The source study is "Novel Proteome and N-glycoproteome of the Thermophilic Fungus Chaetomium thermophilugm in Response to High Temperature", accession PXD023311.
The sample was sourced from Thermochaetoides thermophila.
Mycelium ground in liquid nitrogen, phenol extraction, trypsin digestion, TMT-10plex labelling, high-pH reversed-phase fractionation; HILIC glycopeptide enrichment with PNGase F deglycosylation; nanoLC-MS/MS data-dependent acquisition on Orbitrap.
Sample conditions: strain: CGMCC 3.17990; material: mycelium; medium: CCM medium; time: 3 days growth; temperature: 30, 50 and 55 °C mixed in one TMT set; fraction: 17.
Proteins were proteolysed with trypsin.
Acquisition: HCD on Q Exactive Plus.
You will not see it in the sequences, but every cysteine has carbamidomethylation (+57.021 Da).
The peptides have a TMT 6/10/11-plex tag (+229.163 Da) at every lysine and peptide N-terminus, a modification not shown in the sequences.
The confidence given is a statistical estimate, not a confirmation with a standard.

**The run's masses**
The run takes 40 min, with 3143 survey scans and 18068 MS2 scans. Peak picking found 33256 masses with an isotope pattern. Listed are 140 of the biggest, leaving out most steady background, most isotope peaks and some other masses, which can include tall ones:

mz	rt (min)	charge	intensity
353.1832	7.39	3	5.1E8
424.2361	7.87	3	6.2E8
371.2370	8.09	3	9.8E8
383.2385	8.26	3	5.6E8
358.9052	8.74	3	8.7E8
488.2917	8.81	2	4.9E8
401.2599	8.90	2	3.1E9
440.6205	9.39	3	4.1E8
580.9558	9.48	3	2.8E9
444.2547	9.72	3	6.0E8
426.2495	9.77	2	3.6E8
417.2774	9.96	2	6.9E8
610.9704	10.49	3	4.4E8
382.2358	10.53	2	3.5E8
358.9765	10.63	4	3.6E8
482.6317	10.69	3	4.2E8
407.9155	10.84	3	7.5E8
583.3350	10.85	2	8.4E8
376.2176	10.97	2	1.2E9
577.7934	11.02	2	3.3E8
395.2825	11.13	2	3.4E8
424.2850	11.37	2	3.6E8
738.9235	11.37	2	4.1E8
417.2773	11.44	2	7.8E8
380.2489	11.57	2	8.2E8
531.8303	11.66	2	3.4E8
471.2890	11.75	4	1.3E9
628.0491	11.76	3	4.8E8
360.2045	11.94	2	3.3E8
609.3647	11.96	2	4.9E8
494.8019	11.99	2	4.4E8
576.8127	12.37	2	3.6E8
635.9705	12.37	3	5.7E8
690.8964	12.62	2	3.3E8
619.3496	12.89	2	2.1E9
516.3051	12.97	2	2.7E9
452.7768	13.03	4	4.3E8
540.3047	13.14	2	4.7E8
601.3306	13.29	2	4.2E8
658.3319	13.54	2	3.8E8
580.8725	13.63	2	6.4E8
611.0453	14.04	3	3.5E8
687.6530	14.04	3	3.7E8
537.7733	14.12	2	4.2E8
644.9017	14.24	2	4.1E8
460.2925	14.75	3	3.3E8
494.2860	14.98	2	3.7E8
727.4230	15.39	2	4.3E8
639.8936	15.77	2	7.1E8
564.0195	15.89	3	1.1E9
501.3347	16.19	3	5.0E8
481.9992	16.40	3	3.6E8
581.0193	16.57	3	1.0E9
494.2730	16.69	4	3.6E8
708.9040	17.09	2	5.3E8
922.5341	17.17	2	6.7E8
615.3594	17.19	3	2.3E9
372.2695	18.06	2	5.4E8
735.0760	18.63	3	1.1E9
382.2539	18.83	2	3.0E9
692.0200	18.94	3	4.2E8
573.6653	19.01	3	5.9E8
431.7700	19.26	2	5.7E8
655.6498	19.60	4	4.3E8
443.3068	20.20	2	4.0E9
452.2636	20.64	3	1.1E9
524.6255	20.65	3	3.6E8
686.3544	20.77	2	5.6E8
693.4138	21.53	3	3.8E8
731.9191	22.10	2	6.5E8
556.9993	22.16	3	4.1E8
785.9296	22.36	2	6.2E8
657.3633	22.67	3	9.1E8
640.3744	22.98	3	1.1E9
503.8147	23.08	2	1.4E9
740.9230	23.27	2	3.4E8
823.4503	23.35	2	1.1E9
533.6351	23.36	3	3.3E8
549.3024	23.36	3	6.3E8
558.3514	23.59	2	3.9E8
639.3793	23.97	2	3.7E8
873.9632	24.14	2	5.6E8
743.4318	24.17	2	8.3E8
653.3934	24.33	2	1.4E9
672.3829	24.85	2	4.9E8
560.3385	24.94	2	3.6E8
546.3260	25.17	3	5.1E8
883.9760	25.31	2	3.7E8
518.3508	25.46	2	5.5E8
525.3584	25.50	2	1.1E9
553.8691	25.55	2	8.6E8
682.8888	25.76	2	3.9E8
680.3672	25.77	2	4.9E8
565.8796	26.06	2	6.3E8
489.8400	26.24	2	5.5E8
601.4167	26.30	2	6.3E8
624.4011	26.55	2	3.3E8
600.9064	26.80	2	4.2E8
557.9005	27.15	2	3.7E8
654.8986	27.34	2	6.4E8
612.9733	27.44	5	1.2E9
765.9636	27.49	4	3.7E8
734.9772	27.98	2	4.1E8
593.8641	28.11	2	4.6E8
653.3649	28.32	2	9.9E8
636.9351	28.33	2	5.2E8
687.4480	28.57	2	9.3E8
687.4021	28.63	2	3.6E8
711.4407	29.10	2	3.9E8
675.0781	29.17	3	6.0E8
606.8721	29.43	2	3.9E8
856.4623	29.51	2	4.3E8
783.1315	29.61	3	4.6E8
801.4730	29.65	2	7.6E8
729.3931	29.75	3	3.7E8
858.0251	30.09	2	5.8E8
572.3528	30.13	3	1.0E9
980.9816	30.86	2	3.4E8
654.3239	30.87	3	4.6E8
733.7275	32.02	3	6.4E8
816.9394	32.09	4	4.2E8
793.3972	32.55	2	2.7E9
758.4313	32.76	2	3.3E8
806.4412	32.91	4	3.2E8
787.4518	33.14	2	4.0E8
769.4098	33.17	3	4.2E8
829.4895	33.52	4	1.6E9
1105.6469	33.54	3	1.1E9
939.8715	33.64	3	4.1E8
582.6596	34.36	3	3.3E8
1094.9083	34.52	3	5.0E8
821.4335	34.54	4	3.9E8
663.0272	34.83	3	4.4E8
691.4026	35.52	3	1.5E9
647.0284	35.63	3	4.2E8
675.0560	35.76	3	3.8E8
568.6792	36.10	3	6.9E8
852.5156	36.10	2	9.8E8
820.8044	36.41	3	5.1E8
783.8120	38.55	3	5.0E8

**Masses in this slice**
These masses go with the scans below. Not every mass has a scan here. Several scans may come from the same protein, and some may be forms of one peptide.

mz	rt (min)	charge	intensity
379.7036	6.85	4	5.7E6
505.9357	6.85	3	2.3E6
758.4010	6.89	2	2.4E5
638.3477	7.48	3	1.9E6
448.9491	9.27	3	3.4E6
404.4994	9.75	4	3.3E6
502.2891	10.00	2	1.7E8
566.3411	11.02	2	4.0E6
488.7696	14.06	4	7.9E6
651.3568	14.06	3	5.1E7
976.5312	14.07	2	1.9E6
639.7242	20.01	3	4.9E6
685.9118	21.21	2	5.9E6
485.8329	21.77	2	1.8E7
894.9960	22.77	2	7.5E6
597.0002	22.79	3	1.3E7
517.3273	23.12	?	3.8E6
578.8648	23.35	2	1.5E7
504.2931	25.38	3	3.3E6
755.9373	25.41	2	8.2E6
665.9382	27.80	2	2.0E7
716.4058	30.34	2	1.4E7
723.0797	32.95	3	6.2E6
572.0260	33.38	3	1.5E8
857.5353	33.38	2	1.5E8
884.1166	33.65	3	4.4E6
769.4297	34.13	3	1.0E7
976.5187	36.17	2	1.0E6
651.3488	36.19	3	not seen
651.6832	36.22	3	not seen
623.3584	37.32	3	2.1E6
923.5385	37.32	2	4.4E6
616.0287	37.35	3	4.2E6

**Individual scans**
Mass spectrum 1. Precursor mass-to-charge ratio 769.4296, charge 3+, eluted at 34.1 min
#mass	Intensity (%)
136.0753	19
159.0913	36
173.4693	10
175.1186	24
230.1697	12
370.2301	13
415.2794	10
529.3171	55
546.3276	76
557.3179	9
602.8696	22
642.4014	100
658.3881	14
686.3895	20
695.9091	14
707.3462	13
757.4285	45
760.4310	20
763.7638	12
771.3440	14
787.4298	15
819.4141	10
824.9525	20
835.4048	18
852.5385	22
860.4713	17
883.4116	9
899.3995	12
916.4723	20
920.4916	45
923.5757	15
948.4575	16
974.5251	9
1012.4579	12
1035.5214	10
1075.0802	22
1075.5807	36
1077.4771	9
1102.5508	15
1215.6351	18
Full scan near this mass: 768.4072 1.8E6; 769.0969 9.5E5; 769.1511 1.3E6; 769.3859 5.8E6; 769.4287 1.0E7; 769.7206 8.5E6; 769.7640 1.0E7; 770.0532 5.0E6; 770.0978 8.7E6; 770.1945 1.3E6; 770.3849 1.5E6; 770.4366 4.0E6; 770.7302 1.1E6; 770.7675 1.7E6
Fragment annotation: 175.1186 = y1 +R; 658.3881 = y6; 787.4298 = y7 +E; 916.4723 = y8 +E; 1102.5508 = y9 +W; 1215.6351 = y10 +L; 415.2794 = b3 2+ +LKE; 546.3276 = b5 2+ +FD; 602.8696 = b6 2+ +L; 695.9091 = b7 2+ +W; 760.4310 = b8 2+ +E; 824.9525 = b9 2+ +E; 860.4713 = b10 2+ +A; 974.5251 = b12 2+ +VE; 159.0913 = W immonium; 230.1697 = intact tag
Peptide candidates: {"LKEFDLWEEAVELAR": "99%"}
From: Nucleoporin NUP133 (NUP133, G0S9A7, Chaetomium thermophilum)
Probable second peptide in the scan: IADIPLANQEEFDM[+15.9949]WLR (3+), giving 529.3171 = b3; 642.4014 = b4; 852.5385 = b6; 883.4116 = y6; 923.5757 = b7; 1012.4579 = y7

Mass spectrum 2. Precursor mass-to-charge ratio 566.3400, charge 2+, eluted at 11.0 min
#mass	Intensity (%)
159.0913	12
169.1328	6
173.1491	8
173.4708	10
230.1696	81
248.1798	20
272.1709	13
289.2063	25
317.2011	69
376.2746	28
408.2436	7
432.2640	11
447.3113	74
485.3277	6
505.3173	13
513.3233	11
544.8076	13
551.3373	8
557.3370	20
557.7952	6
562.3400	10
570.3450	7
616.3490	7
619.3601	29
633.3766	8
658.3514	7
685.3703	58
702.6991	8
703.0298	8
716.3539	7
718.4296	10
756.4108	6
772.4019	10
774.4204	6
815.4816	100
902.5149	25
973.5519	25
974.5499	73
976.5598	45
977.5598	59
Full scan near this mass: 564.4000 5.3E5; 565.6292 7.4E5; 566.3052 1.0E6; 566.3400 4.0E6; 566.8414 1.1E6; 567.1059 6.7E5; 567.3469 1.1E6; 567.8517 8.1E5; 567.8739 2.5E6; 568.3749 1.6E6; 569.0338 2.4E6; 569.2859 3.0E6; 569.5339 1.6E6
Fragment annotation: 376.2746 = y1 +K; 447.3113 = y2 +A; 562.3400 = y3 +D; 619.3601 = y4 +G; 718.4296 = y5 +V; 815.4816 = y6 +P; 408.2436 = y6 2+; 317.2011 = b1 +S; 513.3233 = b3 +PV; 570.3450 = b4 +G; 685.3703 = b5 +D; 756.4108 = b6 +A; 289.2063 = a1; 485.3277 = a3; 557.3370 = p-H2O 2+; 230.1696 = intact tag
Peptide candidates: {"SPVGDAK": "99%"}
From: Probable Xaa-Pro aminopeptidase P (CTHT_0022480, G0S4E0, Chaetomium thermophilum)

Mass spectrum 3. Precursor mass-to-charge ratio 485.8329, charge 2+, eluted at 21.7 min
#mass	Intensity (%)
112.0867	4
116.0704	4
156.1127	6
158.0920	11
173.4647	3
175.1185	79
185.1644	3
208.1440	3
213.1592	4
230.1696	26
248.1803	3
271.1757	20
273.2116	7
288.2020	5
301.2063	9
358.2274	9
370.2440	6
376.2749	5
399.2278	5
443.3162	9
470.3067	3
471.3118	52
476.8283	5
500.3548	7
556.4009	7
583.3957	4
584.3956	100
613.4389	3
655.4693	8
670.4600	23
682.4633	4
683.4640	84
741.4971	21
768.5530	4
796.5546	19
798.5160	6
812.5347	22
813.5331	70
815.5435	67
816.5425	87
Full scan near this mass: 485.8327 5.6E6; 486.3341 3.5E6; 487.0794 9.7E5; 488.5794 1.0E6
Fragment annotation: 175.1185 = y1 +R; 288.2020 = y2 +L; 500.3548 = y4 +IV; 613.4389 = y5 +I; 670.4600 = y6 +G; 301.2063 = b1 +A; 358.2274 = b2 +G; 471.3118 = b3 +I; 584.3956 = b4 +I; 683.4640 = b5 +V; 796.5546 = b6 +L; 158.0920 = y1-NH3; 271.1757 = y2-NH3; 370.2440 = y3-NH3; 273.2116 = a1; 443.3162 = a3; 556.4009 = a4; 655.4693 = a5; 768.5530 = a6; 476.8283 = p-H2O 2+; 185.1644 = int. IV-CO; 213.1592 = int. IV; 112.0867 = R-NH3 immonium; 230.1696 = intact tag
Peptide candidates: {"AGIIVLR": "99%"}
From: G-patch domain-containing protein (CTHT_0041140, G0SA63, Chaetomium thermophilum)

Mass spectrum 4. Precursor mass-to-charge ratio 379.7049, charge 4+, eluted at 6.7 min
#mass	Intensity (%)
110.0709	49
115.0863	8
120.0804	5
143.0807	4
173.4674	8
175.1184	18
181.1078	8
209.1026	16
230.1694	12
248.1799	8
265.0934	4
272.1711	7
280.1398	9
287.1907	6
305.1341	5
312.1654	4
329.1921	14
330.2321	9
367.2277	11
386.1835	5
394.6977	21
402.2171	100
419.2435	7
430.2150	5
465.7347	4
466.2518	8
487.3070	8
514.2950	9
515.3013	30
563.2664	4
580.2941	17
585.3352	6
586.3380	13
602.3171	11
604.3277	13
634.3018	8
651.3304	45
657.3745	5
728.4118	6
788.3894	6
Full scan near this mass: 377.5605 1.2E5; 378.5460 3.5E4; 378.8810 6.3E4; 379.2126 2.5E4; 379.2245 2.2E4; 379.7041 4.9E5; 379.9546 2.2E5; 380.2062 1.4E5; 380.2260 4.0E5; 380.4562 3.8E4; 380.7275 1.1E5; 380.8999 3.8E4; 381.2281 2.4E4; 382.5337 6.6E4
Fragment annotation: 175.1184 = y1 +R; 272.1711 = y2 +P; 329.1921 = y3 +G; 466.2518 = y4 +H; 580.2941 = y5 +N; 651.3304 = y6 +A; 788.3894 = y7 +H; 394.6977 = y7 2+; 430.2150 = y8 2+ +A; 465.7347 = y9 2+ +A; 287.1907 = b1 +G; 402.2171 = b2 +D; 515.3013 = b3 +I; 586.3380 = b4 +A; 657.3745 = b5 +A; 728.4118 = b6 +A; 312.1654 = y3-NH3; 563.2664 = y5-NH3; 634.3018 = y6-NH3; 386.1835 = y7-NH3 2+; 487.3070 = a3; 115.0863 = int. AA-CO; 143.0807 = int. AA; 181.1078 = int. AH-CO; 209.1026 = int. AH; 280.1398 = int. AAH; 110.0709 = H immonium; 230.1694 = intact tag
Peptide candidates: {"GDIAAAHANHGPR": "99%"}
From: Nucleoporin NUP133 (NUP133, G0S9A7, Chaetomium thermophilum)

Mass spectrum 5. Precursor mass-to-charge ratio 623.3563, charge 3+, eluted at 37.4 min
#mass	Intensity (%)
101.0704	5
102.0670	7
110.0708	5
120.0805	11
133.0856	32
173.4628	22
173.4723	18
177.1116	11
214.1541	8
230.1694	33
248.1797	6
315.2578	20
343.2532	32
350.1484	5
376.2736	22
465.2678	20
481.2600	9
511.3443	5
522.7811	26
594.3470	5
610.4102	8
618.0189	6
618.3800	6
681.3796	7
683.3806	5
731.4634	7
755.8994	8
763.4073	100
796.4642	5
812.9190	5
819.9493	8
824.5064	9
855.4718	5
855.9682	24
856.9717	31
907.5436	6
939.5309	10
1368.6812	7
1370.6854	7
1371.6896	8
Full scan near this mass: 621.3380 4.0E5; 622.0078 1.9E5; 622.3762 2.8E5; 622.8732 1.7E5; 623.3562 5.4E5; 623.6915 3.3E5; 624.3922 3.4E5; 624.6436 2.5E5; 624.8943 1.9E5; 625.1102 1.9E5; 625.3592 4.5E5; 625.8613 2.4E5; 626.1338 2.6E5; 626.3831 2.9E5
Fragment annotation: 376.2736 = y1 +K; 594.3470 = y3 +SM; 681.3796 = y4 +S; 907.5436 = y6 +II; 522.7811 = y7 2+ +D[+21.9819]; 763.4073 = y12 2+; 343.2532 = b1 +I; 511.3443 = b3 +PA; 610.4102 = b4 +V; 824.5064 = b6 +VD; 315.2578 = a1; 230.1694 = intact tag
Peptide candidates: {"IPAVVDDIISSMK, carrying a sodium ion in place of a proton (+21.982 Da) at an undetermined site": "90%"}
From: Putative GTPase-activating protein (CTHT_0009520, G0S0C4, Chaetomium thermophilum)

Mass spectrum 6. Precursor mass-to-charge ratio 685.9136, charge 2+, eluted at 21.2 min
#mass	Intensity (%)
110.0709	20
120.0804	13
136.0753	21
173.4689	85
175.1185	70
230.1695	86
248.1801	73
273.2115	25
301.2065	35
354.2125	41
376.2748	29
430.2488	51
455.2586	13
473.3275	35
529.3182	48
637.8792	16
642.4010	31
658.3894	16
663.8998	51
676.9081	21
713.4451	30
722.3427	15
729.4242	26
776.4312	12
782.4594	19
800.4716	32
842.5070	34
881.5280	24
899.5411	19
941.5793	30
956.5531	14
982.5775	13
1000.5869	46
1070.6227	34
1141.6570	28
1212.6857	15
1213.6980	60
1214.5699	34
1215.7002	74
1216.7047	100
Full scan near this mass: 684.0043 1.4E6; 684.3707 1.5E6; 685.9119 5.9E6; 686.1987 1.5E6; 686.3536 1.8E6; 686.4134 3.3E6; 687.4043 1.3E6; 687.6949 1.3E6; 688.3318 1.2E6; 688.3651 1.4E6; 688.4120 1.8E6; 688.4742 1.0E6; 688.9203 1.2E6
Fragment annotation: 175.1185 = y1 +R; 658.3894 = y6; 729.4242 = y7 +A; 842.5070 = y8 +L; 941.5793 = y9 +V; 1070.6227 = y10 +E; 301.2065 = b1 +A; 430.2488 = b2 +E; 529.3182 = b3 +V; 642.4010 = b4 +L; 713.4451 = b5 +A; 800.4716 = b6 +S; 899.5411 = b7 +V; 1000.5869 = b8 +T; 354.2125 = y3-NH3; 455.2586 = y4-NH3; 782.4594 = b6-H2O; 881.5280 = b7-H2O; 982.5775 = b8-H2O; 273.2115 = a1; 676.9081 = p-H2O 2+; 230.1695 = intact tag
Peptide candidates: {"AEVLASVTPVR": "99%"}
From: Uncharacterized protein (CTHT_0025180, G0S5W6, Chaetomium thermophilum)

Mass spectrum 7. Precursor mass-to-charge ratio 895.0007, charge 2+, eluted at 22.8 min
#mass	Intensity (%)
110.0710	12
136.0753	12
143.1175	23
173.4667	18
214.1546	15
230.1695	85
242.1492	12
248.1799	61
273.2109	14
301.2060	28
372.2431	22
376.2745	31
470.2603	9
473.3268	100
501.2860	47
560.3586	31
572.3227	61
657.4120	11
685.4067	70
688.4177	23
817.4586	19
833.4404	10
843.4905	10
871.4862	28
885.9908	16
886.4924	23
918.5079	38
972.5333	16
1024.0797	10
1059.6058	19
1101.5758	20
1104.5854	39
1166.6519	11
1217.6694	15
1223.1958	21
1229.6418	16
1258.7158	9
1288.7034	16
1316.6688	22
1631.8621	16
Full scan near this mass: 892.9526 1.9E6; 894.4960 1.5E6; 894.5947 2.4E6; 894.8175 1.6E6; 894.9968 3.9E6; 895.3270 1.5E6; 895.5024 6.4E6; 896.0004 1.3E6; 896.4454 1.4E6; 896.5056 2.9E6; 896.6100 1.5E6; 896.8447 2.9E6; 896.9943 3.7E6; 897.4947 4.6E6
Fragment annotation: 376.2745 = y1 +K; 473.3268 = y2 +P; 560.3586 = y3 +S; 688.4177 = y4 +Q; 817.4586 = y5 +E; 918.5079 = y6 +T; 1104.5854 = y7 +W; 1217.6694 = y8 +L; 1288.7034 = y9 +A; 301.2060 = b1 +A; 372.2431 = b2 +A; 501.2860 = b3 +E; 572.3227 = b4 +A; 685.4067 = b5 +L; 871.4862 = b6 +W; 972.5333 = b7 +T; 1101.5758 = b8 +E; 1229.6418 = b9 +Q; 1316.6688 = b10 +S; 273.2109 = a1; 657.4120 = a5; 843.4905 = a6; 885.9908 = p-H2O 2+; 230.1695 = intact tag; 886.4924 = p-H2O 2+ iso1
Peptide candidates: {"AAEALWTEQSPK": "99%"}
From: Probable Xaa-Pro aminopeptidase P (CTHT_0022480, G0S4E0, Chaetomium thermophilum)

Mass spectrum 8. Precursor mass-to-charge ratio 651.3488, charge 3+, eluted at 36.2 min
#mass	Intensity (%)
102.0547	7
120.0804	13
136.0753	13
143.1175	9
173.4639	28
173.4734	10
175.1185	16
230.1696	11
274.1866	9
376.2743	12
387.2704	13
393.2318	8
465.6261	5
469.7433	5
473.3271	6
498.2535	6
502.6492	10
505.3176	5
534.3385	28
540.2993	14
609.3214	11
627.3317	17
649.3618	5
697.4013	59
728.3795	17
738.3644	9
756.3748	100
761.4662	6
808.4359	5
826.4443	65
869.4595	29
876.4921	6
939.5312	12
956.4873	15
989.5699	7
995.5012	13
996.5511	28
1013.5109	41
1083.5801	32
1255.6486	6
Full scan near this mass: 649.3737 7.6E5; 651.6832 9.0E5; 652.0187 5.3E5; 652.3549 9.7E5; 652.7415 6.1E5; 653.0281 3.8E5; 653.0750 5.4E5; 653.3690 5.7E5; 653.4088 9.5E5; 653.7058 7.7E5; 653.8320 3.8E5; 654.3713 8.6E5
Fragment annotation: 175.1185 = y1 +R; 274.1866 = y2 +V; 387.2704 = y3 +I; 534.3385 = y4 +F; 697.4013 = y5 +Y; 826.4443 = y6 +E; 939.5312 = y7 +L; 996.5511 = y8 +G; 1083.5801 = y9 +S; 393.2318 = b1 +Y; 540.2993 = b2 +F; 627.3317 = b3 +S; 756.3748 = b4 +E; 869.4595 = b5 +L; 956.4873 = b6 +S; 1013.5109 = b7 +G; 1255.6486 = b9 +LE; 808.4359 = y6-H2O; 609.3214 = b3-H2O; 738.3644 = b4-H2O; 995.5012 = b7-H2O; 728.3795 = a4; 102.0547 = E immonium; 120.0804 = F immonium; 136.0753 = Y immonium; 230.1696 = intact tag
Peptide candidates: {"YFSELSGLEYFIVR": "99%"}
From: Putative GTPase-activating protein (CTHT_0009520, G0S0C4, Chaetomium thermophilum)

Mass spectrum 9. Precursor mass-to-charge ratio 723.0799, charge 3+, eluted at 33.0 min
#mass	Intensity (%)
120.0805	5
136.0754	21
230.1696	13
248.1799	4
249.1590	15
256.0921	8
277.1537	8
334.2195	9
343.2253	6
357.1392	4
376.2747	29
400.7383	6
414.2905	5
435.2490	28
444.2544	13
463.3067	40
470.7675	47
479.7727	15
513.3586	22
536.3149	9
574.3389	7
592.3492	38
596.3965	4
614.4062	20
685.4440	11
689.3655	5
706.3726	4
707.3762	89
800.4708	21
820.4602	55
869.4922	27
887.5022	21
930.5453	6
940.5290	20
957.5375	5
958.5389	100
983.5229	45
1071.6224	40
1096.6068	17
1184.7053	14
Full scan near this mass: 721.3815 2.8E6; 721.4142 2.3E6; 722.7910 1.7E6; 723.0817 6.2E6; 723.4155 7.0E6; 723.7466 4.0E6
Fragment annotation: 376.2747 = y1 +K; 463.3067 = y2 +S; 592.3492 = y3 +E; 707.3762 = y4 +D; 820.4602 = y5 +I; 983.5229 = y6 +Y; 1096.6068 = y7 +L; 414.2905 = b2 +AL; 513.3586 = b3 +V; 614.4062 = b4 +T; 685.4440 = b5 +A; 800.4708 = b6 +D; 887.5022 = b7 +S; 958.5389 = b8 +A; 1071.6224 = b9 +I; 1184.7053 = b10 +L; 574.3389 = y3-H2O; 689.3655 = y4-H2O; 596.3965 = b4-H2O; 869.4922 = b7-H2O; 940.5290 = b8-H2O; 930.5453 = a8; 249.1590 = int. LY-CO; 277.1537 = int. LY; 136.0754 = Y immonium; 230.1696 = intact tag
Peptide candidates: {"ALVTADSAILYIDESK": "99%"}
From: Probable Xaa-Pro aminopeptidase P (CTHT_0022480, G0S4E0, Chaetomium thermophilum)

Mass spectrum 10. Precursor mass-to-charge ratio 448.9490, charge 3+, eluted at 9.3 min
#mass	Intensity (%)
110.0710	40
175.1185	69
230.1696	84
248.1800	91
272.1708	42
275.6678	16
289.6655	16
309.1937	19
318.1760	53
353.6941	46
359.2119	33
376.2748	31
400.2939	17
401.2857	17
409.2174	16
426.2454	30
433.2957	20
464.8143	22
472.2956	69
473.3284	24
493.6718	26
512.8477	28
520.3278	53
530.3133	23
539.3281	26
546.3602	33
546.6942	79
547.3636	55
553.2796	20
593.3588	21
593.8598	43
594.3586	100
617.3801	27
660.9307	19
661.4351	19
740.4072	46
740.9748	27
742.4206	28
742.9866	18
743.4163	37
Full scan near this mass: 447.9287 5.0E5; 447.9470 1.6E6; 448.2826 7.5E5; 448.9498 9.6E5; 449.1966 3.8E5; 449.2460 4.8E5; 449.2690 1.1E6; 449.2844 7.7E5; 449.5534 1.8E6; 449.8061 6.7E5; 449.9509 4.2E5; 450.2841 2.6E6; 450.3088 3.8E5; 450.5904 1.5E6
Fragment annotation: 175.1185 = y1 +R; 530.3133 = y4 +QIN; 472.2956 = b4 2+; 520.3278 = b5-NH3 2+; 230.1696 = intact tag
Peptide candidates: {"LKDQINR": "35%", "KLVEQNR": "5%"}
More than one peptide fits the precursor and some of the fragments.
From: Phosphoribosylformylglycinamidine synthase (CTHT_0031290, G0S4K1, Chaetomium thermophilum), if the peptide is right

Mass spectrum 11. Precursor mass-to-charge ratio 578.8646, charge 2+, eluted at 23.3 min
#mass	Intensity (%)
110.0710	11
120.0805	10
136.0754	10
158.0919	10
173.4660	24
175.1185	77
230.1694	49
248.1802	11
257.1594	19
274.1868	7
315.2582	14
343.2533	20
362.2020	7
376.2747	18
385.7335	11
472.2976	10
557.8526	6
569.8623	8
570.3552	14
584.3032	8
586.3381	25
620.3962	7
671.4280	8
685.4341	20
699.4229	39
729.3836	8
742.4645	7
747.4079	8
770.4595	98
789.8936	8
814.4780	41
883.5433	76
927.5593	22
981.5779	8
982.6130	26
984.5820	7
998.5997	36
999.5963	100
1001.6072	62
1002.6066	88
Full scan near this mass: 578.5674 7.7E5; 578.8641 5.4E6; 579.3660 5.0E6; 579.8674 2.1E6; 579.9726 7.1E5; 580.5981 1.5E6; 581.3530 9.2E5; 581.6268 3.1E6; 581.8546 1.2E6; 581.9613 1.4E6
Fragment annotation: 175.1185 = y1 +R; 274.1868 = y2 +V; 685.4341 = y6; 814.4780 = y7 +E; 343.2533 = b1 +I; 472.2976 = b2 +E; 586.3381 = b3 +N; 699.4229 = b4 +L; 770.4595 = b5 +A; 883.5433 = b6 +I; 982.6130 = b7 +V; 158.0919 = y1-NH3; 257.1594 = y2-NH3; 315.2582 = a1; 671.4280 = a4; 742.4645 = a5; 569.8623 = p-H2O 2+; 570.3552 = p-NH3 2+; 230.1694 = intact tag
Peptide candidates: {"IENLAIVR": "99%"}
From: Probable Xaa-Pro aminopeptidase P (CTHT_0022480, G0S4E0, Chaetomium thermophilum)

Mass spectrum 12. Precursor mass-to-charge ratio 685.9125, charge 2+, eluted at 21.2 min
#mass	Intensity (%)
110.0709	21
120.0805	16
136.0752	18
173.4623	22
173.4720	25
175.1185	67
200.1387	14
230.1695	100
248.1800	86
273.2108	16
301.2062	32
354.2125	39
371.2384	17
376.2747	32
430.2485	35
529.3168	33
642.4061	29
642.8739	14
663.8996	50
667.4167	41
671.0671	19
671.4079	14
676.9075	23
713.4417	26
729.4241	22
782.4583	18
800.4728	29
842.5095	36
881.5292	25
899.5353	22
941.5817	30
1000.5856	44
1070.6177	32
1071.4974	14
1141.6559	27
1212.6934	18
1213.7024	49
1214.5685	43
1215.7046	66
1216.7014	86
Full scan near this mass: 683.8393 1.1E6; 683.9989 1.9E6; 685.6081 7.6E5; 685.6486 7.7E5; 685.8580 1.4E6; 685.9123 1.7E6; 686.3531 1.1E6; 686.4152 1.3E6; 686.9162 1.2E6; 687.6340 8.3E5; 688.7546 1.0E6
Same precursor as scan 6 and at about the same time. Shared peaks include scan 6's b6, b7, b8, y1, y7, y8, y9 and y10.
Fragment annotation: 175.1185 = y1 +R; 371.2384 = y3 +PV; 729.4241 = y7; 842.5095 = y8 +L; 941.5817 = y9 +V; 1070.6177 = y10 +E; 301.2062 = b1 +A; 430.2485 = b2 +E; 529.3168 = b3 +V; 642.4061 = b4 +L; 713.4417 = b5 +A; 800.4728 = b6 +S; 899.5353 = b7 +V; 1000.5856 = b8 +T; 354.2125 = y3-NH3; 782.4583 = b6-H2O; 881.5292 = b7-H2O; 273.2108 = a1; 676.9075 = p-H2O 2+; 230.1695 = intact tag
Peptide candidates: {"AEVLASVTPVR": "99%"}
From: Uncharacterized protein (CTHT_0025180, G0S5W6, Chaetomium thermophilum)

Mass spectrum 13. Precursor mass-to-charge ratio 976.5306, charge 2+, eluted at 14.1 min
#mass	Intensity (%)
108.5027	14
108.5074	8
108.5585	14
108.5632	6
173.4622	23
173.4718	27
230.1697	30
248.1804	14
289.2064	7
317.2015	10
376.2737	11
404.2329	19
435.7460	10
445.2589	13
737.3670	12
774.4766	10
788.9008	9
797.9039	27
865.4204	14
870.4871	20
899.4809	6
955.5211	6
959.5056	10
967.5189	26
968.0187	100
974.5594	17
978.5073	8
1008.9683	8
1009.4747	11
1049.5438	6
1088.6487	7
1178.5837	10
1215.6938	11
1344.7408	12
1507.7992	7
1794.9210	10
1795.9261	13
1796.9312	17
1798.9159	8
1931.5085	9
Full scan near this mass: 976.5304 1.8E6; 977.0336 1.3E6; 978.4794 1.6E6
Fragment annotation: 376.2737 = y1 +K; 774.4766 = y4 +QNR; 974.5594 = y6 +AE; 1215.6938 = y8 +QL; 1344.7408 = y9 +E; 1507.7992 = y10 +Y; 317.2015 = b1 +S; 445.2589 = b2 +Q; 737.3670 = b4 +YE; 865.4204 = b5 +Q; 978.5073 = b6 +L; 1049.5438 = b7 +A; 1178.5837 = b8 +E; 788.9008 = b11 2+ +QNR; 289.2064 = a1; 967.5189 = p-H2O 2+; 968.0187 = p-NH3 2+; 230.1697 = intact tag
Peptide candidates: {"SQYEQLAEQNRK": "99%"}
From: Keratin, type I cytoskeletal 10 (KRT10, P13645, Homo sapiens) (or a close relative), a common contaminant

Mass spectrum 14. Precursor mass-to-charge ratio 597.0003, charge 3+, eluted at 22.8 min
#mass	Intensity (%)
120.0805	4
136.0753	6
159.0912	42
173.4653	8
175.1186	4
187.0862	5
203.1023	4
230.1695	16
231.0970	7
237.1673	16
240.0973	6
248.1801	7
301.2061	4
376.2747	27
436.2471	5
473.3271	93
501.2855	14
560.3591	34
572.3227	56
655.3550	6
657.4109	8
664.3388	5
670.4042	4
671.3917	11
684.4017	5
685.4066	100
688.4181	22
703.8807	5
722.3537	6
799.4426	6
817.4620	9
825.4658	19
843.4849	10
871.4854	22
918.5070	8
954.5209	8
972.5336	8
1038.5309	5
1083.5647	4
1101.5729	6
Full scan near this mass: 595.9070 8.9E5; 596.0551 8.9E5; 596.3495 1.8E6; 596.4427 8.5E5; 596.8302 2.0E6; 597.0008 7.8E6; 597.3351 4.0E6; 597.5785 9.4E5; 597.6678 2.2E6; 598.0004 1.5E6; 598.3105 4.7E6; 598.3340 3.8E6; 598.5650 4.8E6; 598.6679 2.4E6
The same neutral mass as scan 7, at another charge and at about the same time. Shared peaks include that scan's b7, b8, y1, y2, y3, y4, y5 and y6.
Fragment annotation: 376.2747 = y1 +K; 473.3271 = y2 +P; 237.1673 = y2 2+; 560.3591 = y3 +S; 688.4181 = y4 +Q; 817.4620 = y5 +E; 918.5070 = y6 +T; 301.2061 = b1 +A; 501.2855 = b3 +AE; 572.3227 = b4 +A; 685.4066 = b5 +L; 871.4854 = b6 +W; 972.5336 = b7 +T; 1101.5729 = b8 +E; 670.4042 = y4-H2O; 671.3917 = y4-NH3; 799.4426 = y5-H2O; 954.5209 = b7-H2O; 1083.5647 = b8-H2O; 657.4109 = a5; 843.4849 = a6; 203.1023 = int. TE-CO; 231.0970 = int. TE; 159.0912 = W immonium; 230.1695 = intact tag
Peptide candidates: {"AAEALWTEQSPK": "99%"}
From: Probable Xaa-Pro aminopeptidase P (CTHT_0022480, G0S4E0, Chaetomium thermophilum)

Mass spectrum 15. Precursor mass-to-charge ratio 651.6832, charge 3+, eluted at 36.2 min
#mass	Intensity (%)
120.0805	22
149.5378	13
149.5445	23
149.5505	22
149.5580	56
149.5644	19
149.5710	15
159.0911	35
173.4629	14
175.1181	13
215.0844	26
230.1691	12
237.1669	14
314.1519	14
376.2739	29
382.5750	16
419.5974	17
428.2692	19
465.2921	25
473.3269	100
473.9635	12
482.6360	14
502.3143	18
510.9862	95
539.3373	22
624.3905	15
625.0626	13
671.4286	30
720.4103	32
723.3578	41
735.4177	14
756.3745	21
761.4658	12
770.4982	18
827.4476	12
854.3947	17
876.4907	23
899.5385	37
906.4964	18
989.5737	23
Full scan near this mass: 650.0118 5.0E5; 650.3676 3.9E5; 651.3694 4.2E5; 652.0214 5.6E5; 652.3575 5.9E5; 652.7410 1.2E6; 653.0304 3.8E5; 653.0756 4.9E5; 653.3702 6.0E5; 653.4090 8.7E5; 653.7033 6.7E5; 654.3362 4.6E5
Fragment annotation: 175.1181 = y1 +R; 756.3745 = b4; 120.0805 = F immonium; 230.1691 = intact tag
Peptide candidates: {"YFSELSGLEYFIVR via the M+1 peak": "50%"}
From: Putative GTPase-activating protein (CTHT_0009520, G0S0C4, Chaetomium thermophilum), if the peptide is right

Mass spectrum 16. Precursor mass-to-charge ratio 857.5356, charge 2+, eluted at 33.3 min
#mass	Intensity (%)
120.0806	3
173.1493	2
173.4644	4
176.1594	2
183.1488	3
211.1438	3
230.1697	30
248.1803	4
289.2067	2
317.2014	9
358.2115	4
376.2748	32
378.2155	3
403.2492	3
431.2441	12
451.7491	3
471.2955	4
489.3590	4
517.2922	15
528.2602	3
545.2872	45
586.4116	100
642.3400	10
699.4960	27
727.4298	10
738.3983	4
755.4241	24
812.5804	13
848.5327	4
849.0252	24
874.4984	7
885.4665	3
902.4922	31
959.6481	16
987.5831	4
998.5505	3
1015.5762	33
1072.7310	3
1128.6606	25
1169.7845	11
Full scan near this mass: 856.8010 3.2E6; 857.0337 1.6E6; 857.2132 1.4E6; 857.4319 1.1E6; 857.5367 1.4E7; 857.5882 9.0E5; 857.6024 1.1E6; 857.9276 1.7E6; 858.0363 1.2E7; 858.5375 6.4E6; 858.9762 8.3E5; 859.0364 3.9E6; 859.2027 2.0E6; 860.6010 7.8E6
Fragment annotation: 376.2748 = y1 +K; 489.3590 = y2 +L; 586.4116 = y3 +P; 699.4960 = y4 +L; 812.5804 = y5 +L; 959.6481 = y6 +F; 1072.7310 = y7 +I; 1169.7845 = y8 +P; 317.2014 = b1 +S; 431.2441 = b2 +N; 545.2872 = b3 +N; 642.3400 = b4 +P; 755.4241 = b5 +I; 902.4922 = b6 +F; 1015.5762 = b7 +L; 1128.6606 = b8 +L; 528.2602 = b3-NH3; 738.3983 = b5-NH3; 885.4665 = b6-NH3; 998.5505 = b7-NH3; 289.2067 = a1; 403.2492 = a2; 517.2922 = a3; 727.4298 = a5; 874.4984 = a6; 987.5831 = a7; 848.5327 = p-H2O 2+; 849.0252 = p-NH3 2+; 183.1488 = int. PI-CO; 211.1438 = int. PI; 358.2115 = int. PIF; 471.2955 = int. PIFL; 120.0806 = F immonium; 230.1697 = intact tag
Peptide candidates: {"SNNPIFLLPLK": "99%"}
From: Probable Xaa-Pro aminopeptidase P (CTHT_0022480, G0S4E0, Chaetomium thermophilum)

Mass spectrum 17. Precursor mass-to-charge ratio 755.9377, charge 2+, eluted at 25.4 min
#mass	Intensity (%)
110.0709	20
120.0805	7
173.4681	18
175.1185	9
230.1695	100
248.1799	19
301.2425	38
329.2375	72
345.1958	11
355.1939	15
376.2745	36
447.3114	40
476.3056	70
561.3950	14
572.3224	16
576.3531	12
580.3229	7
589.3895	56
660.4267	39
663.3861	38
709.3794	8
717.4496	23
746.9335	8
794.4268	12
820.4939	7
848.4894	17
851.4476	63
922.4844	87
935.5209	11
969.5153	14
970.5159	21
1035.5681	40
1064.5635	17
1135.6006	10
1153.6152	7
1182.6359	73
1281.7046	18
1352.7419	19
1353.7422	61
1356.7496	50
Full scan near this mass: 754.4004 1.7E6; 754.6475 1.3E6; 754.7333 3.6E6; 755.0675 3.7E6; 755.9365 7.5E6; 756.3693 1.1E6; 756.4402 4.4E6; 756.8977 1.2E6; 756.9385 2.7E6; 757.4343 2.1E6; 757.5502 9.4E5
Fragment annotation: 376.2745 = y1 +K; 447.3114 = y2 +A; 576.3531 = y3 +E; 663.3861 = y4 +S; 794.4268 = y5 +M; 851.4476 = y6 +G; 922.4844 = y7 +A; 1035.5681 = y8 +I; 1182.6359 = y9 +F; 329.2375 = b1 +V; 476.3056 = b2 +F; 589.3895 = b3 +I; 660.4267 = b4 +A; 717.4496 = b5 +G; 848.4894 = b6 +M; 935.5209 = b7 +S; 1064.5635 = b8 +E; 1135.6006 = b9 +A; 301.2425 = a1; 561.3950 = a3; 820.4939 = a6; 746.9335 = p-H2O 2+; 120.0805 = F immonium; 230.1695 = intact tag
Peptide candidates: {"VFIAGMSEAK": "99%"}
From: Btz domain-containing protein (CTHT_0062830, G0SE83, Chaetomium thermophilum)

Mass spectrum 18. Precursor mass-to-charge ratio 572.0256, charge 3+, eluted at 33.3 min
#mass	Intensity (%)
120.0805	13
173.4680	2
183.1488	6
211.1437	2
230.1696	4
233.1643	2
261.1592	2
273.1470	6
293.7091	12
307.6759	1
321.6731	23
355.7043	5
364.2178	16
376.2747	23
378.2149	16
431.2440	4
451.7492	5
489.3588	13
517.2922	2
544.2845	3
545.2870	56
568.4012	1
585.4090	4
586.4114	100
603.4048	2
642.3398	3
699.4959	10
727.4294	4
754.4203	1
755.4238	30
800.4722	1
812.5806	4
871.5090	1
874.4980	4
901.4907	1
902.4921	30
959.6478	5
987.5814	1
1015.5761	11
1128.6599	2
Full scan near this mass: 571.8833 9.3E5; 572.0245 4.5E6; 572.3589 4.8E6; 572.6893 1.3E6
The same neutral mass as scan 16, at another charge and at about the same time. Recurring here: that scan's b7, b8, y1, y2, y3, y4, y5 and y6.
Fragment annotation: 376.2747 = y1 +K; 489.3588 = y2 +L; 586.4114 = y3 +P; 293.7091 = y3 2+; 699.4959 = y4 +L; 812.5806 = y5 +L; 959.6478 = y6 +F; 431.2440 = b2 +SN; 545.2870 = b3 +N; 642.3398 = b4 +P; 755.4238 = b5 +I; 902.4921 = b6 +F; 1015.5761 = b7 +L; 1128.6599 = b8 +L; 568.4012 = y3-H2O; 517.2922 = a3; 727.4294 = a5; 874.4980 = a6; 987.5814 = a7; 183.1488 = int. PI-CO; 211.1437 = int. PI; 233.1643 = int. IF-CO; 261.1592 = int. IF; 120.0805 = F immonium; 230.1696 = intact tag
Peptide candidates: {"SNNPIFLLPLK": "99%"}
From: Probable Xaa-Pro aminopeptidase P (CTHT_0022480, G0S4E0, Chaetomium thermophilum)

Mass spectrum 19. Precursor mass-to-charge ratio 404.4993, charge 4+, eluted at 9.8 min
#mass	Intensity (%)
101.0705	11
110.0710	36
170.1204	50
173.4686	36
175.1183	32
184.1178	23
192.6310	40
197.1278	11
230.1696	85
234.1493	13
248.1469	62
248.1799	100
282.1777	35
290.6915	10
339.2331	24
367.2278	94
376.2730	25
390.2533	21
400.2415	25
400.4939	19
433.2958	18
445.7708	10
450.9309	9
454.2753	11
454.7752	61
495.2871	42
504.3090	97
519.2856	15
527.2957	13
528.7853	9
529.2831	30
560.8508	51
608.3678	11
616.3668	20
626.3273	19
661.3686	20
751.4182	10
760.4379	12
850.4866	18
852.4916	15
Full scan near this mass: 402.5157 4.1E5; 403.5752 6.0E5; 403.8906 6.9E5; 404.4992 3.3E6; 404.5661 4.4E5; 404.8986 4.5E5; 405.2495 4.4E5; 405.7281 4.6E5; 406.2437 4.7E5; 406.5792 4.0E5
Fragment annotation: 175.1183 = y1 +R; 504.3090 = y8 2+; 560.8508 = y9 2+ +L; 367.2278 = b1 +H; 184.1178 = b1 2+; 495.2871 = b2 +Q; 248.1469 = b2 2+; 608.3678 = b3 +L; 616.3668 = y10-NH3 2+; 339.2331 = a1; 400.2415 = p-NH3 4+; 101.0705 = Q immonium; 110.0710 = H immonium; 230.1696 = intact tag; 400.4939 = p-NH3 4+ iso1
Peptide candidates: {"HQLHDILRVVR": "25%"}
From: dolichyl-phosphate beta-glucosyltransferase (CTHT_0032790, G0S5F6, Chaetomium thermophilum), if the peptide is right

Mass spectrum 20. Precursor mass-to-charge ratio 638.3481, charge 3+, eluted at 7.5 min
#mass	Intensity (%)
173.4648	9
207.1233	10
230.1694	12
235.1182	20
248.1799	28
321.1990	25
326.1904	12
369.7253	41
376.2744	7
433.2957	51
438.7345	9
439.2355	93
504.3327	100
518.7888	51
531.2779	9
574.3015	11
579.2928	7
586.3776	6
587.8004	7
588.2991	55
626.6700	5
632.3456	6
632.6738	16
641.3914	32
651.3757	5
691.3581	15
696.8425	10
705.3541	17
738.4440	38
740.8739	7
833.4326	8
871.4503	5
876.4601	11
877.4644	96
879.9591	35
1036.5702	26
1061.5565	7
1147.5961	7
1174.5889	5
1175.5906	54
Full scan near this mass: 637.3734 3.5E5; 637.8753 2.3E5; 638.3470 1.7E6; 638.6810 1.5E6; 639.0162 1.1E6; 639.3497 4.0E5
Fragment annotation: nothing assigned
Peptide candidates: unassigned

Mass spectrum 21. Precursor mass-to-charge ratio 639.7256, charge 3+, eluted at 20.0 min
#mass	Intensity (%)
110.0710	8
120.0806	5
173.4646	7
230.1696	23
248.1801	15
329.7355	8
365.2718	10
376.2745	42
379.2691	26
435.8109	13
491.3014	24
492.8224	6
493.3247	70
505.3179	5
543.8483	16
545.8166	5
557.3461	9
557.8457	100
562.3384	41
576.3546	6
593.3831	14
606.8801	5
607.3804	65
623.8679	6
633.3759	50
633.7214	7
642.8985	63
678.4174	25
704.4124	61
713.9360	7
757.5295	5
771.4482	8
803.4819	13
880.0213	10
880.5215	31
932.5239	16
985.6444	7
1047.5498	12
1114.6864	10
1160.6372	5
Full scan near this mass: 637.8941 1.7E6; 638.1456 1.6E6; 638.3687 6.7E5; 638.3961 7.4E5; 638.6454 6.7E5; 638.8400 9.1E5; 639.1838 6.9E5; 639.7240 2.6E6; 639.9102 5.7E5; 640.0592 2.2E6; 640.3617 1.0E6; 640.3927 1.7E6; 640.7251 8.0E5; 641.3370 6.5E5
Fragment annotation: 376.2745 = y1 +K; 491.3014 = y2 +D; 562.3384 = y3 +A; 633.3759 = y4 +A; 704.4124 = y5 +A; 803.4819 = y6 +V; 932.5239 = y7 +E; 1047.5498 = y8 +D; 1160.6372 = y9 +I; 329.7355 = b2 2+ +KA; 757.5295 = b3 +V; 379.2691 = b3 2+; 435.8109 = b4 2+ +I; 985.6444 = b5 +D; 493.3247 = b5 2+; 1114.6864 = b6 +E; 557.8457 = b6 2+; 607.3804 = b7 2+ +V; 642.8985 = b8 2+ +A; 678.4174 = b9 2+ +A; 713.9360 = b10 2+ +A; 771.4482 = b11 2+ +D; 633.7214 = p-H2O 3+; 230.1696 = intact tag
Peptide candidates: {"KAVIDEVAAADK": "99%"}
From: Probable Xaa-Pro aminopeptidase P (CTHT_0022480, G0S4E0, Chaetomium thermophilum)

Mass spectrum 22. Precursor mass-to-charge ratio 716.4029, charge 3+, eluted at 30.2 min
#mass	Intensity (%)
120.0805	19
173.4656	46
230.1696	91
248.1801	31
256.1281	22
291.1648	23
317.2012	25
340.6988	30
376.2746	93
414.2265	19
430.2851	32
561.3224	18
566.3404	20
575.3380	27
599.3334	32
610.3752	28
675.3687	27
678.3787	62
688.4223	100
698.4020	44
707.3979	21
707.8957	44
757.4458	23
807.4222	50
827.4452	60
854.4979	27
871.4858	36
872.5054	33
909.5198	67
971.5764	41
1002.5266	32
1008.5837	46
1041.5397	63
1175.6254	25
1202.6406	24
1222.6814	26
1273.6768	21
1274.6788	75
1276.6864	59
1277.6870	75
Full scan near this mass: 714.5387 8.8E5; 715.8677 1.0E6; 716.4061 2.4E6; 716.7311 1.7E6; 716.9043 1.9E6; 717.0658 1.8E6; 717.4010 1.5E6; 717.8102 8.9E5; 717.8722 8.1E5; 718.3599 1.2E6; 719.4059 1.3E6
Fragment annotation: 376.2746 = y1 +K; 678.3787 = y4 +GNM; 807.4222 = y5 +E; 1175.6254 = y9; 575.3380 = b3 +TPF; 688.4223 = b4 +I; 872.5054 = b6 +PS; 971.5764 = b7 +V; 854.4979 = b6-H2O; 256.1281 = int. PAS; 120.0805 = F immonium; 230.1696 = intact tag
Peptide candidates: {"TPFIPSVPASLEGNMK via the M+1 peak": "90%"}
From: Nucleoporin NUP133 (NUP133, G0S9A7, Chaetomium thermophilum)

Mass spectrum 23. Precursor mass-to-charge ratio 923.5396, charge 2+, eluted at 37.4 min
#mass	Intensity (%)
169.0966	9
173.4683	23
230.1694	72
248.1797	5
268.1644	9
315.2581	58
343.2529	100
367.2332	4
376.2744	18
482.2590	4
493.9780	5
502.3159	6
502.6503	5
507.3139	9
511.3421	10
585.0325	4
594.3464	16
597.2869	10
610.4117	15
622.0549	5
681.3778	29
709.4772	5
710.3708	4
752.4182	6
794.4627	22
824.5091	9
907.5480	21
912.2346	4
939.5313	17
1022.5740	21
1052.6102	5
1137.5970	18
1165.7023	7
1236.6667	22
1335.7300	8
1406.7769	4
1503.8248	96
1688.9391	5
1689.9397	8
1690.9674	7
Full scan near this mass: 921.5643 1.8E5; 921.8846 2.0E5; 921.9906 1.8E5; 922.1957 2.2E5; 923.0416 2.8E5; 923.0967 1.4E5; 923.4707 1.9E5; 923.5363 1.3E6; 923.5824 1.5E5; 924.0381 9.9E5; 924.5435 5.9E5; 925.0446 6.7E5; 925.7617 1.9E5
Relative to scan 5, this peptide measures about 21.98 Da lighter. Recurring here: scan 5's b1, b3, b4, b6, y1, y3, y4 and y6. Shifted by that mass, divided by the ion's charge: scan 5's y12 2+ to 752.4182.
Fragment annotation: 376.2744 = y1 +K; 507.3139 = y2 +M; 594.3464 = y3 +S; 681.3778 = y4 +S; 794.4627 = y5 +I; 907.5480 = y6 +I; 1022.5740 = y7 +D; 1137.5970 = y8 +D; 1236.6667 = y9 +V; 1335.7300 = y10 +V; 1406.7769 = y11 +A; 1503.8248 = y12 +P; 752.4182 = y12 2+; 343.2529 = b1 +I; 511.3421 = b3 +PA; 610.4117 = b4 +V; 709.4772 = b5 +V; 824.5091 = b6 +D; 939.5313 = b7 +D; 1052.6102 = b8 +I; 1165.7023 = b9 +I; 315.2581 = a1; 169.0966 = int. PA; 268.1644 = int. PAV; 367.2332 = int. PAVV; 482.2590 = int. PAVVD; 597.2869 = int. PAVVDD; 230.1694 = intact tag
Peptide candidates: {"IPAVVDDIISSMK": "99%"}
From: Putative GTPase-activating protein (CTHT_0009520, G0S0C4, Chaetomium thermophilum)

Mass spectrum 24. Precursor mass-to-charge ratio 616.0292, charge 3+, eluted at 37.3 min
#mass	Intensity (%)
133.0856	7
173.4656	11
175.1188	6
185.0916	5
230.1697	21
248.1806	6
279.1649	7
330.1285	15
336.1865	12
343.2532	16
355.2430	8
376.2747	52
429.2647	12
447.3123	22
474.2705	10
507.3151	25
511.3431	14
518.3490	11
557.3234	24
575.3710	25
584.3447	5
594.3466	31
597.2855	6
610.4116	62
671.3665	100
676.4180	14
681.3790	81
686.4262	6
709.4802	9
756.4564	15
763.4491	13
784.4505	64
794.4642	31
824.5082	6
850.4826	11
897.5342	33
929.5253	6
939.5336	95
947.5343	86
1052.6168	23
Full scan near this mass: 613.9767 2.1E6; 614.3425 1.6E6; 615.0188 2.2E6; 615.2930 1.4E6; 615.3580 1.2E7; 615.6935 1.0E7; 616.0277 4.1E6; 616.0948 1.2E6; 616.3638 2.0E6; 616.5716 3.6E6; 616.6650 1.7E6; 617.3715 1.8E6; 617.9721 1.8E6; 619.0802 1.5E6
Same neutral mass as scan 23, at another charge and at about the same time. Shared peaks include that scan's b6, b7, b8, y1, y2, y3, y4 and y5.
Fragment annotation: 376.2747 = y1 +K; 507.3151 = y2 +M; 594.3466 = y3 +S; 681.3790 = y4 +S; 794.4642 = y5 +I; 343.2532 = b1 +I; 511.3431 = b3 +PA; 610.4116 = b4 +V; 709.4802 = b5 +V; 824.5082 = b6 +D; 939.5336 = b7 +D; 1052.6168 = b8 +I; 330.1285 = int. VDD; 597.2855 = int. PAVVDD; 230.1697 = intact tag
Peptide candidates: {"IPAVVDDIISSMK": "99%"}
From: Putative GTPase-activating protein (CTHT_0009520, G0S0C4, Chaetomium thermophilum)

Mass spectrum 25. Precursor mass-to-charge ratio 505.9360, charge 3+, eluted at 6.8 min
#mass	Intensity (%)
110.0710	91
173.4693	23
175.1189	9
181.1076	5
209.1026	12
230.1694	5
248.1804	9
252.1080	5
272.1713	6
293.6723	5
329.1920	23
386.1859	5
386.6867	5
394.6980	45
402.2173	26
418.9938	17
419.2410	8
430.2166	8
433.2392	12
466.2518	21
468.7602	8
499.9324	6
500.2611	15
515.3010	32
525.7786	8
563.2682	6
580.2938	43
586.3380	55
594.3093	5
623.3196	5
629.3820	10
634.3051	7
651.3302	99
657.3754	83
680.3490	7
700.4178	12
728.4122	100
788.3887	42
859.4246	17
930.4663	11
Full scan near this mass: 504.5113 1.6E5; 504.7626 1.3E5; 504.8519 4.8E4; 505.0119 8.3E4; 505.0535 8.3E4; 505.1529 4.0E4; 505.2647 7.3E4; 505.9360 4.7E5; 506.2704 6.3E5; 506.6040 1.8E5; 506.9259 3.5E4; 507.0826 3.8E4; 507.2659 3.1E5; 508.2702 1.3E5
Same neutral mass as scan 4, in a different charge state and at about the same time. Recurring here: that scan's y2, y3, y4, y5, y6, y7, y7 2+ and y8 2+.
Fragment annotation: 175.1189 = y1 +R; 272.1713 = y2 +P; 329.1920 = y3 +G; 466.2518 = y4 +H; 580.2938 = y5 +N; 651.3302 = y6 +A; 788.3887 = y7 +H; 394.6980 = y7 2+; 859.4246 = y8 +A; 430.2166 = y8 2+; 930.4663 = y9 +A; 402.2173 = b2 +GD; 515.3010 = b3 +I; 586.3380 = b4 +A; 657.3754 = b5 +A; 728.4122 = b6 +A; 433.2392 = b7 2+ +H; 468.7602 = b8 2+ +A; 525.7786 = b9 2+ +N; 594.3093 = b10 2+ +H; 563.2682 = y5-NH3; 634.3051 = y6-NH3; 386.1859 = y7-NH3 2+; 629.3820 = a5; 700.4178 = a6; 499.9324 = p-H2O 3+; 500.2611 = p-NH3 3+; 181.1076 = int. AH-CO; 209.1026 = int. AH; 252.1080 = int. NH; 110.0710 = H immonium; 230.1694 = intact tag
Peptide candidates: {"GDIAAAHANHGPR": "99%"}
From: Nucleoporin NUP133 (NUP133, G0S9A7, Chaetomium thermophilum)

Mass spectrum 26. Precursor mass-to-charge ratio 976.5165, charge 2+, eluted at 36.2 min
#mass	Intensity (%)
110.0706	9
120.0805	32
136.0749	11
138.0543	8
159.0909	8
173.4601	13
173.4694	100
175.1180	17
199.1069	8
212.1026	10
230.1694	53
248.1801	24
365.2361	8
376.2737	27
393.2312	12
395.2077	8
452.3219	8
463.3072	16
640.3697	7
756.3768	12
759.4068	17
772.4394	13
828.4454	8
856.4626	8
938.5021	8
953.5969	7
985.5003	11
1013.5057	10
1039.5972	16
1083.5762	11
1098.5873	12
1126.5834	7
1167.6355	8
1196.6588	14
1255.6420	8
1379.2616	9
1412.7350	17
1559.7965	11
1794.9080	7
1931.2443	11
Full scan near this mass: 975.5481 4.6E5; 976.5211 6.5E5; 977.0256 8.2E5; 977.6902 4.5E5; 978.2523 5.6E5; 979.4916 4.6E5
The same neutral mass as scan 8, at another charge and at about the same time. Recurring here: that scan's b1, b4, b7, b9, y1 and y9.
Fragment annotation: 175.1180 = y1 +R; 1083.5762 = y9; 1196.6588 = y10 +L; 1412.7350 = y12 +SE; 1559.7965 = y13 +F; 393.2312 = b1 +Y; 756.3768 = b4 +FSE; 1013.5057 = b7 +LSG; 1126.5834 = b8 +L; 1255.6420 = b9 +E; 365.2361 = a1; 120.0805 = F immonium; 136.0749 = Y immonium; 230.1694 = intact tag
Peptide candidates: {"YFSELSGLEYFIVR": "99%"}
From: Putative GTPase-activating protein (CTHT_0009520, G0S0C4, Chaetomium thermophilum)

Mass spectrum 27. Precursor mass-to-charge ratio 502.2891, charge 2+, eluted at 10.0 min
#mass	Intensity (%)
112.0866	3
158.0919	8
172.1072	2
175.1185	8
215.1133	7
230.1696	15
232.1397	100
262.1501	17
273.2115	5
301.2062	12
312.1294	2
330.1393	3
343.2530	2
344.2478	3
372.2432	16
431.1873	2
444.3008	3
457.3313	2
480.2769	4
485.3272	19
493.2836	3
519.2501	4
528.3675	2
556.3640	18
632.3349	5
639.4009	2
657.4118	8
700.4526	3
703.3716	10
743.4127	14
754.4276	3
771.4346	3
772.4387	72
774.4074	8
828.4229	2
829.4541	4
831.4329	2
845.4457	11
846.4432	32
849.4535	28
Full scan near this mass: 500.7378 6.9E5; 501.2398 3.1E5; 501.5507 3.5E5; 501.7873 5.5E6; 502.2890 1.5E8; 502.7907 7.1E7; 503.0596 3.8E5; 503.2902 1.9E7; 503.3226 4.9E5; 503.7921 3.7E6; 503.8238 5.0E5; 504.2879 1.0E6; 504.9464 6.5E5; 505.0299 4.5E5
Fragment annotation: 175.1185 = y1 +R; 232.1397 = y2 +G; 519.2501 = y5 +ATD; 632.3349 = y6 +L; 703.3716 = y7 +A; 301.2062 = b1 +A; 372.2432 = b2 +A; 485.3272 = b3 +L; 556.3640 = b4 +A; 657.4118 = b5 +T; 772.4387 = b6 +D; 829.4541 = b7 +G; 158.0919 = y1-NH3; 215.1133 = y2-NH3; 330.1393 = y3-NH3; 431.1873 = y4-NH3; 639.4009 = b5-H2O; 754.4276 = b6-H2O; 273.2115 = a1; 344.2478 = a2; 457.3313 = a3; 528.3675 = a4; 493.2836 = p-H2O 2+; 112.0866 = R-NH3 immonium; 230.1696 = intact tag
Peptide candidates: {"AALATDGR": "99%"}
From: Probable Xaa-Pro aminopeptidase P (CTHT_0022480, G0S4E0, Chaetomium thermophilum)

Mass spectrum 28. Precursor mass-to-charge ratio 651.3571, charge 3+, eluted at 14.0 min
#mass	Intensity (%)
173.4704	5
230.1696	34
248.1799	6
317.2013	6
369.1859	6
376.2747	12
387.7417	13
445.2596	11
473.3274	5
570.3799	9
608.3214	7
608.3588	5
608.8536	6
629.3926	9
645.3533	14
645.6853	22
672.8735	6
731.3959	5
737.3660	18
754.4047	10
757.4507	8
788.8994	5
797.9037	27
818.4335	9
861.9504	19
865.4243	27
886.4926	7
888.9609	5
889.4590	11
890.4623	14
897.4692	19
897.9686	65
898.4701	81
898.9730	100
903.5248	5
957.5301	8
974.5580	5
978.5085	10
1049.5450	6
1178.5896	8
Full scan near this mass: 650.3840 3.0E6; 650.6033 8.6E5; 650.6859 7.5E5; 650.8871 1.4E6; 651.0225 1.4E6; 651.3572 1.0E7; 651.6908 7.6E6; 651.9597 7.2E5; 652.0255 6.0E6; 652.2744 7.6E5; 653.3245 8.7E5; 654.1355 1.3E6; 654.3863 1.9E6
Same neutral mass as scan 13, at another charge and at about the same time. Shared peaks include scan 13's b4, b5, b6, b7, b8, b11 2+, y1 and y6.
Fragment annotation: 376.2747 = y1 +K; 387.7417 = y4 2+ +QNR; 903.5248 = y5 +E; 974.5580 = y6 +A; 608.3588 = y8 2+ +QL; 672.8735 = y9 2+ +E; 754.4047 = y10 2+ +Y; 818.4335 = y11 2+ +Q; 317.2013 = b1 +S; 445.2596 = b2 +Q; 608.3214 = b3 +Y; 737.3660 = b4 +E; 865.4243 = b5 +Q; 978.5085 = b6 +L; 1049.5450 = b7 +A; 1178.5896 = b8 +E; 788.8994 = b11 2+ +QNR; 629.3926 = y3-NH3; 757.4507 = y4-NH3; 886.4926 = y5-NH3; 957.5301 = y6-NH3; 645.3533 = p-H2O 3+; 645.6853 = p-NH3 3+; 230.1696 = intact tag
Peptide candidates: {"SQYEQLAEQNRK": "99%"}
From: Keratin, type I cytoskeletal 10 (KRT10, P13645, Homo sapiens) (or a close relative), a common contaminant

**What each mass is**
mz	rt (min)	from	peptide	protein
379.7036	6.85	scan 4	GDIAAAHANHGPR	NUP133
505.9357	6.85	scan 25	GDIAAAHANHGPR	NUP133
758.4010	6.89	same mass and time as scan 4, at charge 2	GDIAAAHANHGPR	NUP133
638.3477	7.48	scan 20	no label	-
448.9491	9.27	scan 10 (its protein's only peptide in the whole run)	LKDQINR (only a guess)	Phosphoribosylformylglycinamidine synthase (G0S4K1), if the peptide is right (rests on one peptide)
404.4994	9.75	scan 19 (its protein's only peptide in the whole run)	HQLHDILRVVR (only a guess)	dolichyl-phosphate beta-glucosyltransferase (G0S5F6), if the peptide is right (rests on one peptide)
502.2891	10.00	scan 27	AALATDGR	Probable Xaa-Pro aminopeptidase P (G0S4E0)
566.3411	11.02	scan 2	SPVGDAK	Probable Xaa-Pro aminopeptidase P (G0S4E0)
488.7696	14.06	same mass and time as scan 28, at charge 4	SQYEQLAEQNRK	KRT10 of Homo sapiens (or a close relative), a contaminant
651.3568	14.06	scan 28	SQYEQLAEQNRK	KRT10 of Homo sapiens (or a close relative), a contaminant
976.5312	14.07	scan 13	SQYEQLAEQNRK	KRT10 of Homo sapiens (or a close relative), a contaminant
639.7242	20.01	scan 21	KAVIDEVAAADK	Probable Xaa-Pro aminopeptidase P (G0S4E0)
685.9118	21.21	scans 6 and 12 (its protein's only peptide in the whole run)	AEVLASVTPVR	Uncharacterized protein (G0S5W6) (rests on one peptide)
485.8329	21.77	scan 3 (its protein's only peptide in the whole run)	AGIIVLR	G-patch domain-containing protein (G0SA63) (rests on one peptide)
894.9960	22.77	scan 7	AAEALWTEQSPK	Probable Xaa-Pro aminopeptidase P (G0S4E0)
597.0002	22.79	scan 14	AAEALWTEQSPK	Probable Xaa-Pro aminopeptidase P (G0S4E0)
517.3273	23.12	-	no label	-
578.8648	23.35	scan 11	IENLAIVR	Probable Xaa-Pro aminopeptidase P (G0S4E0)
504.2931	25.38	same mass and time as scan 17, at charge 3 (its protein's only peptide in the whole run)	VFIAGMSEAK	Btz domain-containing protein (G0SE83) (rests on one peptide)
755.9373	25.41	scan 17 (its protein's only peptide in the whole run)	VFIAGMSEAK	Btz domain-containing protein (G0SE83) (rests on one peptide)
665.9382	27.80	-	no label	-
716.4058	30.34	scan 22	TPFIPSVPASLEGNMK via the M+1 peak	NUP133
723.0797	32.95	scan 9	ALVTADSAILYIDESK	Probable Xaa-Pro aminopeptidase P (G0S4E0)
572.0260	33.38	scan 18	SNNPIFLLPLK	Probable Xaa-Pro aminopeptidase P (G0S4E0)
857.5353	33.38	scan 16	SNNPIFLLPLK	Probable Xaa-Pro aminopeptidase P (G0S4E0)
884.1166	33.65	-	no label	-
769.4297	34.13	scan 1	LKEFDLWEEAVELAR	NUP133
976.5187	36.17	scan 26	YFSELSGLEYFIVR	Putative GTPase-activating protein (G0S0C4)
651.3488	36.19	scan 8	YFSELSGLEYFIVR	Putative GTPase-activating protein (G0S0C4)
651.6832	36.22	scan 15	YFSELSGLEYFIVR via the M+1 peak (only a guess)	Putative GTPase-activating protein (G0S0C4), if the peptide is right
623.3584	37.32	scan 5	IPAVVDDIISSMK with a sodium ion in place of a proton (+21.982 Da) (unlocalised)	Putative GTPase-activating protein (G0S0C4)
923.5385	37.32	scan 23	IPAVVDDIISSMK	Putative GTPase-activating protein (G0S0C4)
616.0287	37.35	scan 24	IPAVVDDIISSMK	Putative GTPase-activating protein (G0S0C4)

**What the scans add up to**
- Scans 1, 4, 22 and 25: 3 peptides of Nucleoporin NUP133 (NUP133, G0S9A7, Chaetomium thermophilum). These scans cover residues 317-329, 639-654 and 916-930 of its 1364 residues.
- Scans 2, 7, 9, 11, 14, 16, 18, 21 and 27: 7 peptides of Probable Xaa-Pro aminopeptidase P (CTHT_0022480, G0S4E0, Chaetomium thermophilum). These scans cover residues 164-171, 258-268, 322-337, 369-380, 407-413, 450-461 and 633-640 of its 714 residues.
- Scans 5, 8, 23, 24 and 26: 2 peptides of Putative GTPase-activating protein (CTHT_0009520, G0S0C4, Chaetomium thermophilum). These scans cover residues 734-747 and 827-839 of its 1157 residues. Scan 15 may belong here too.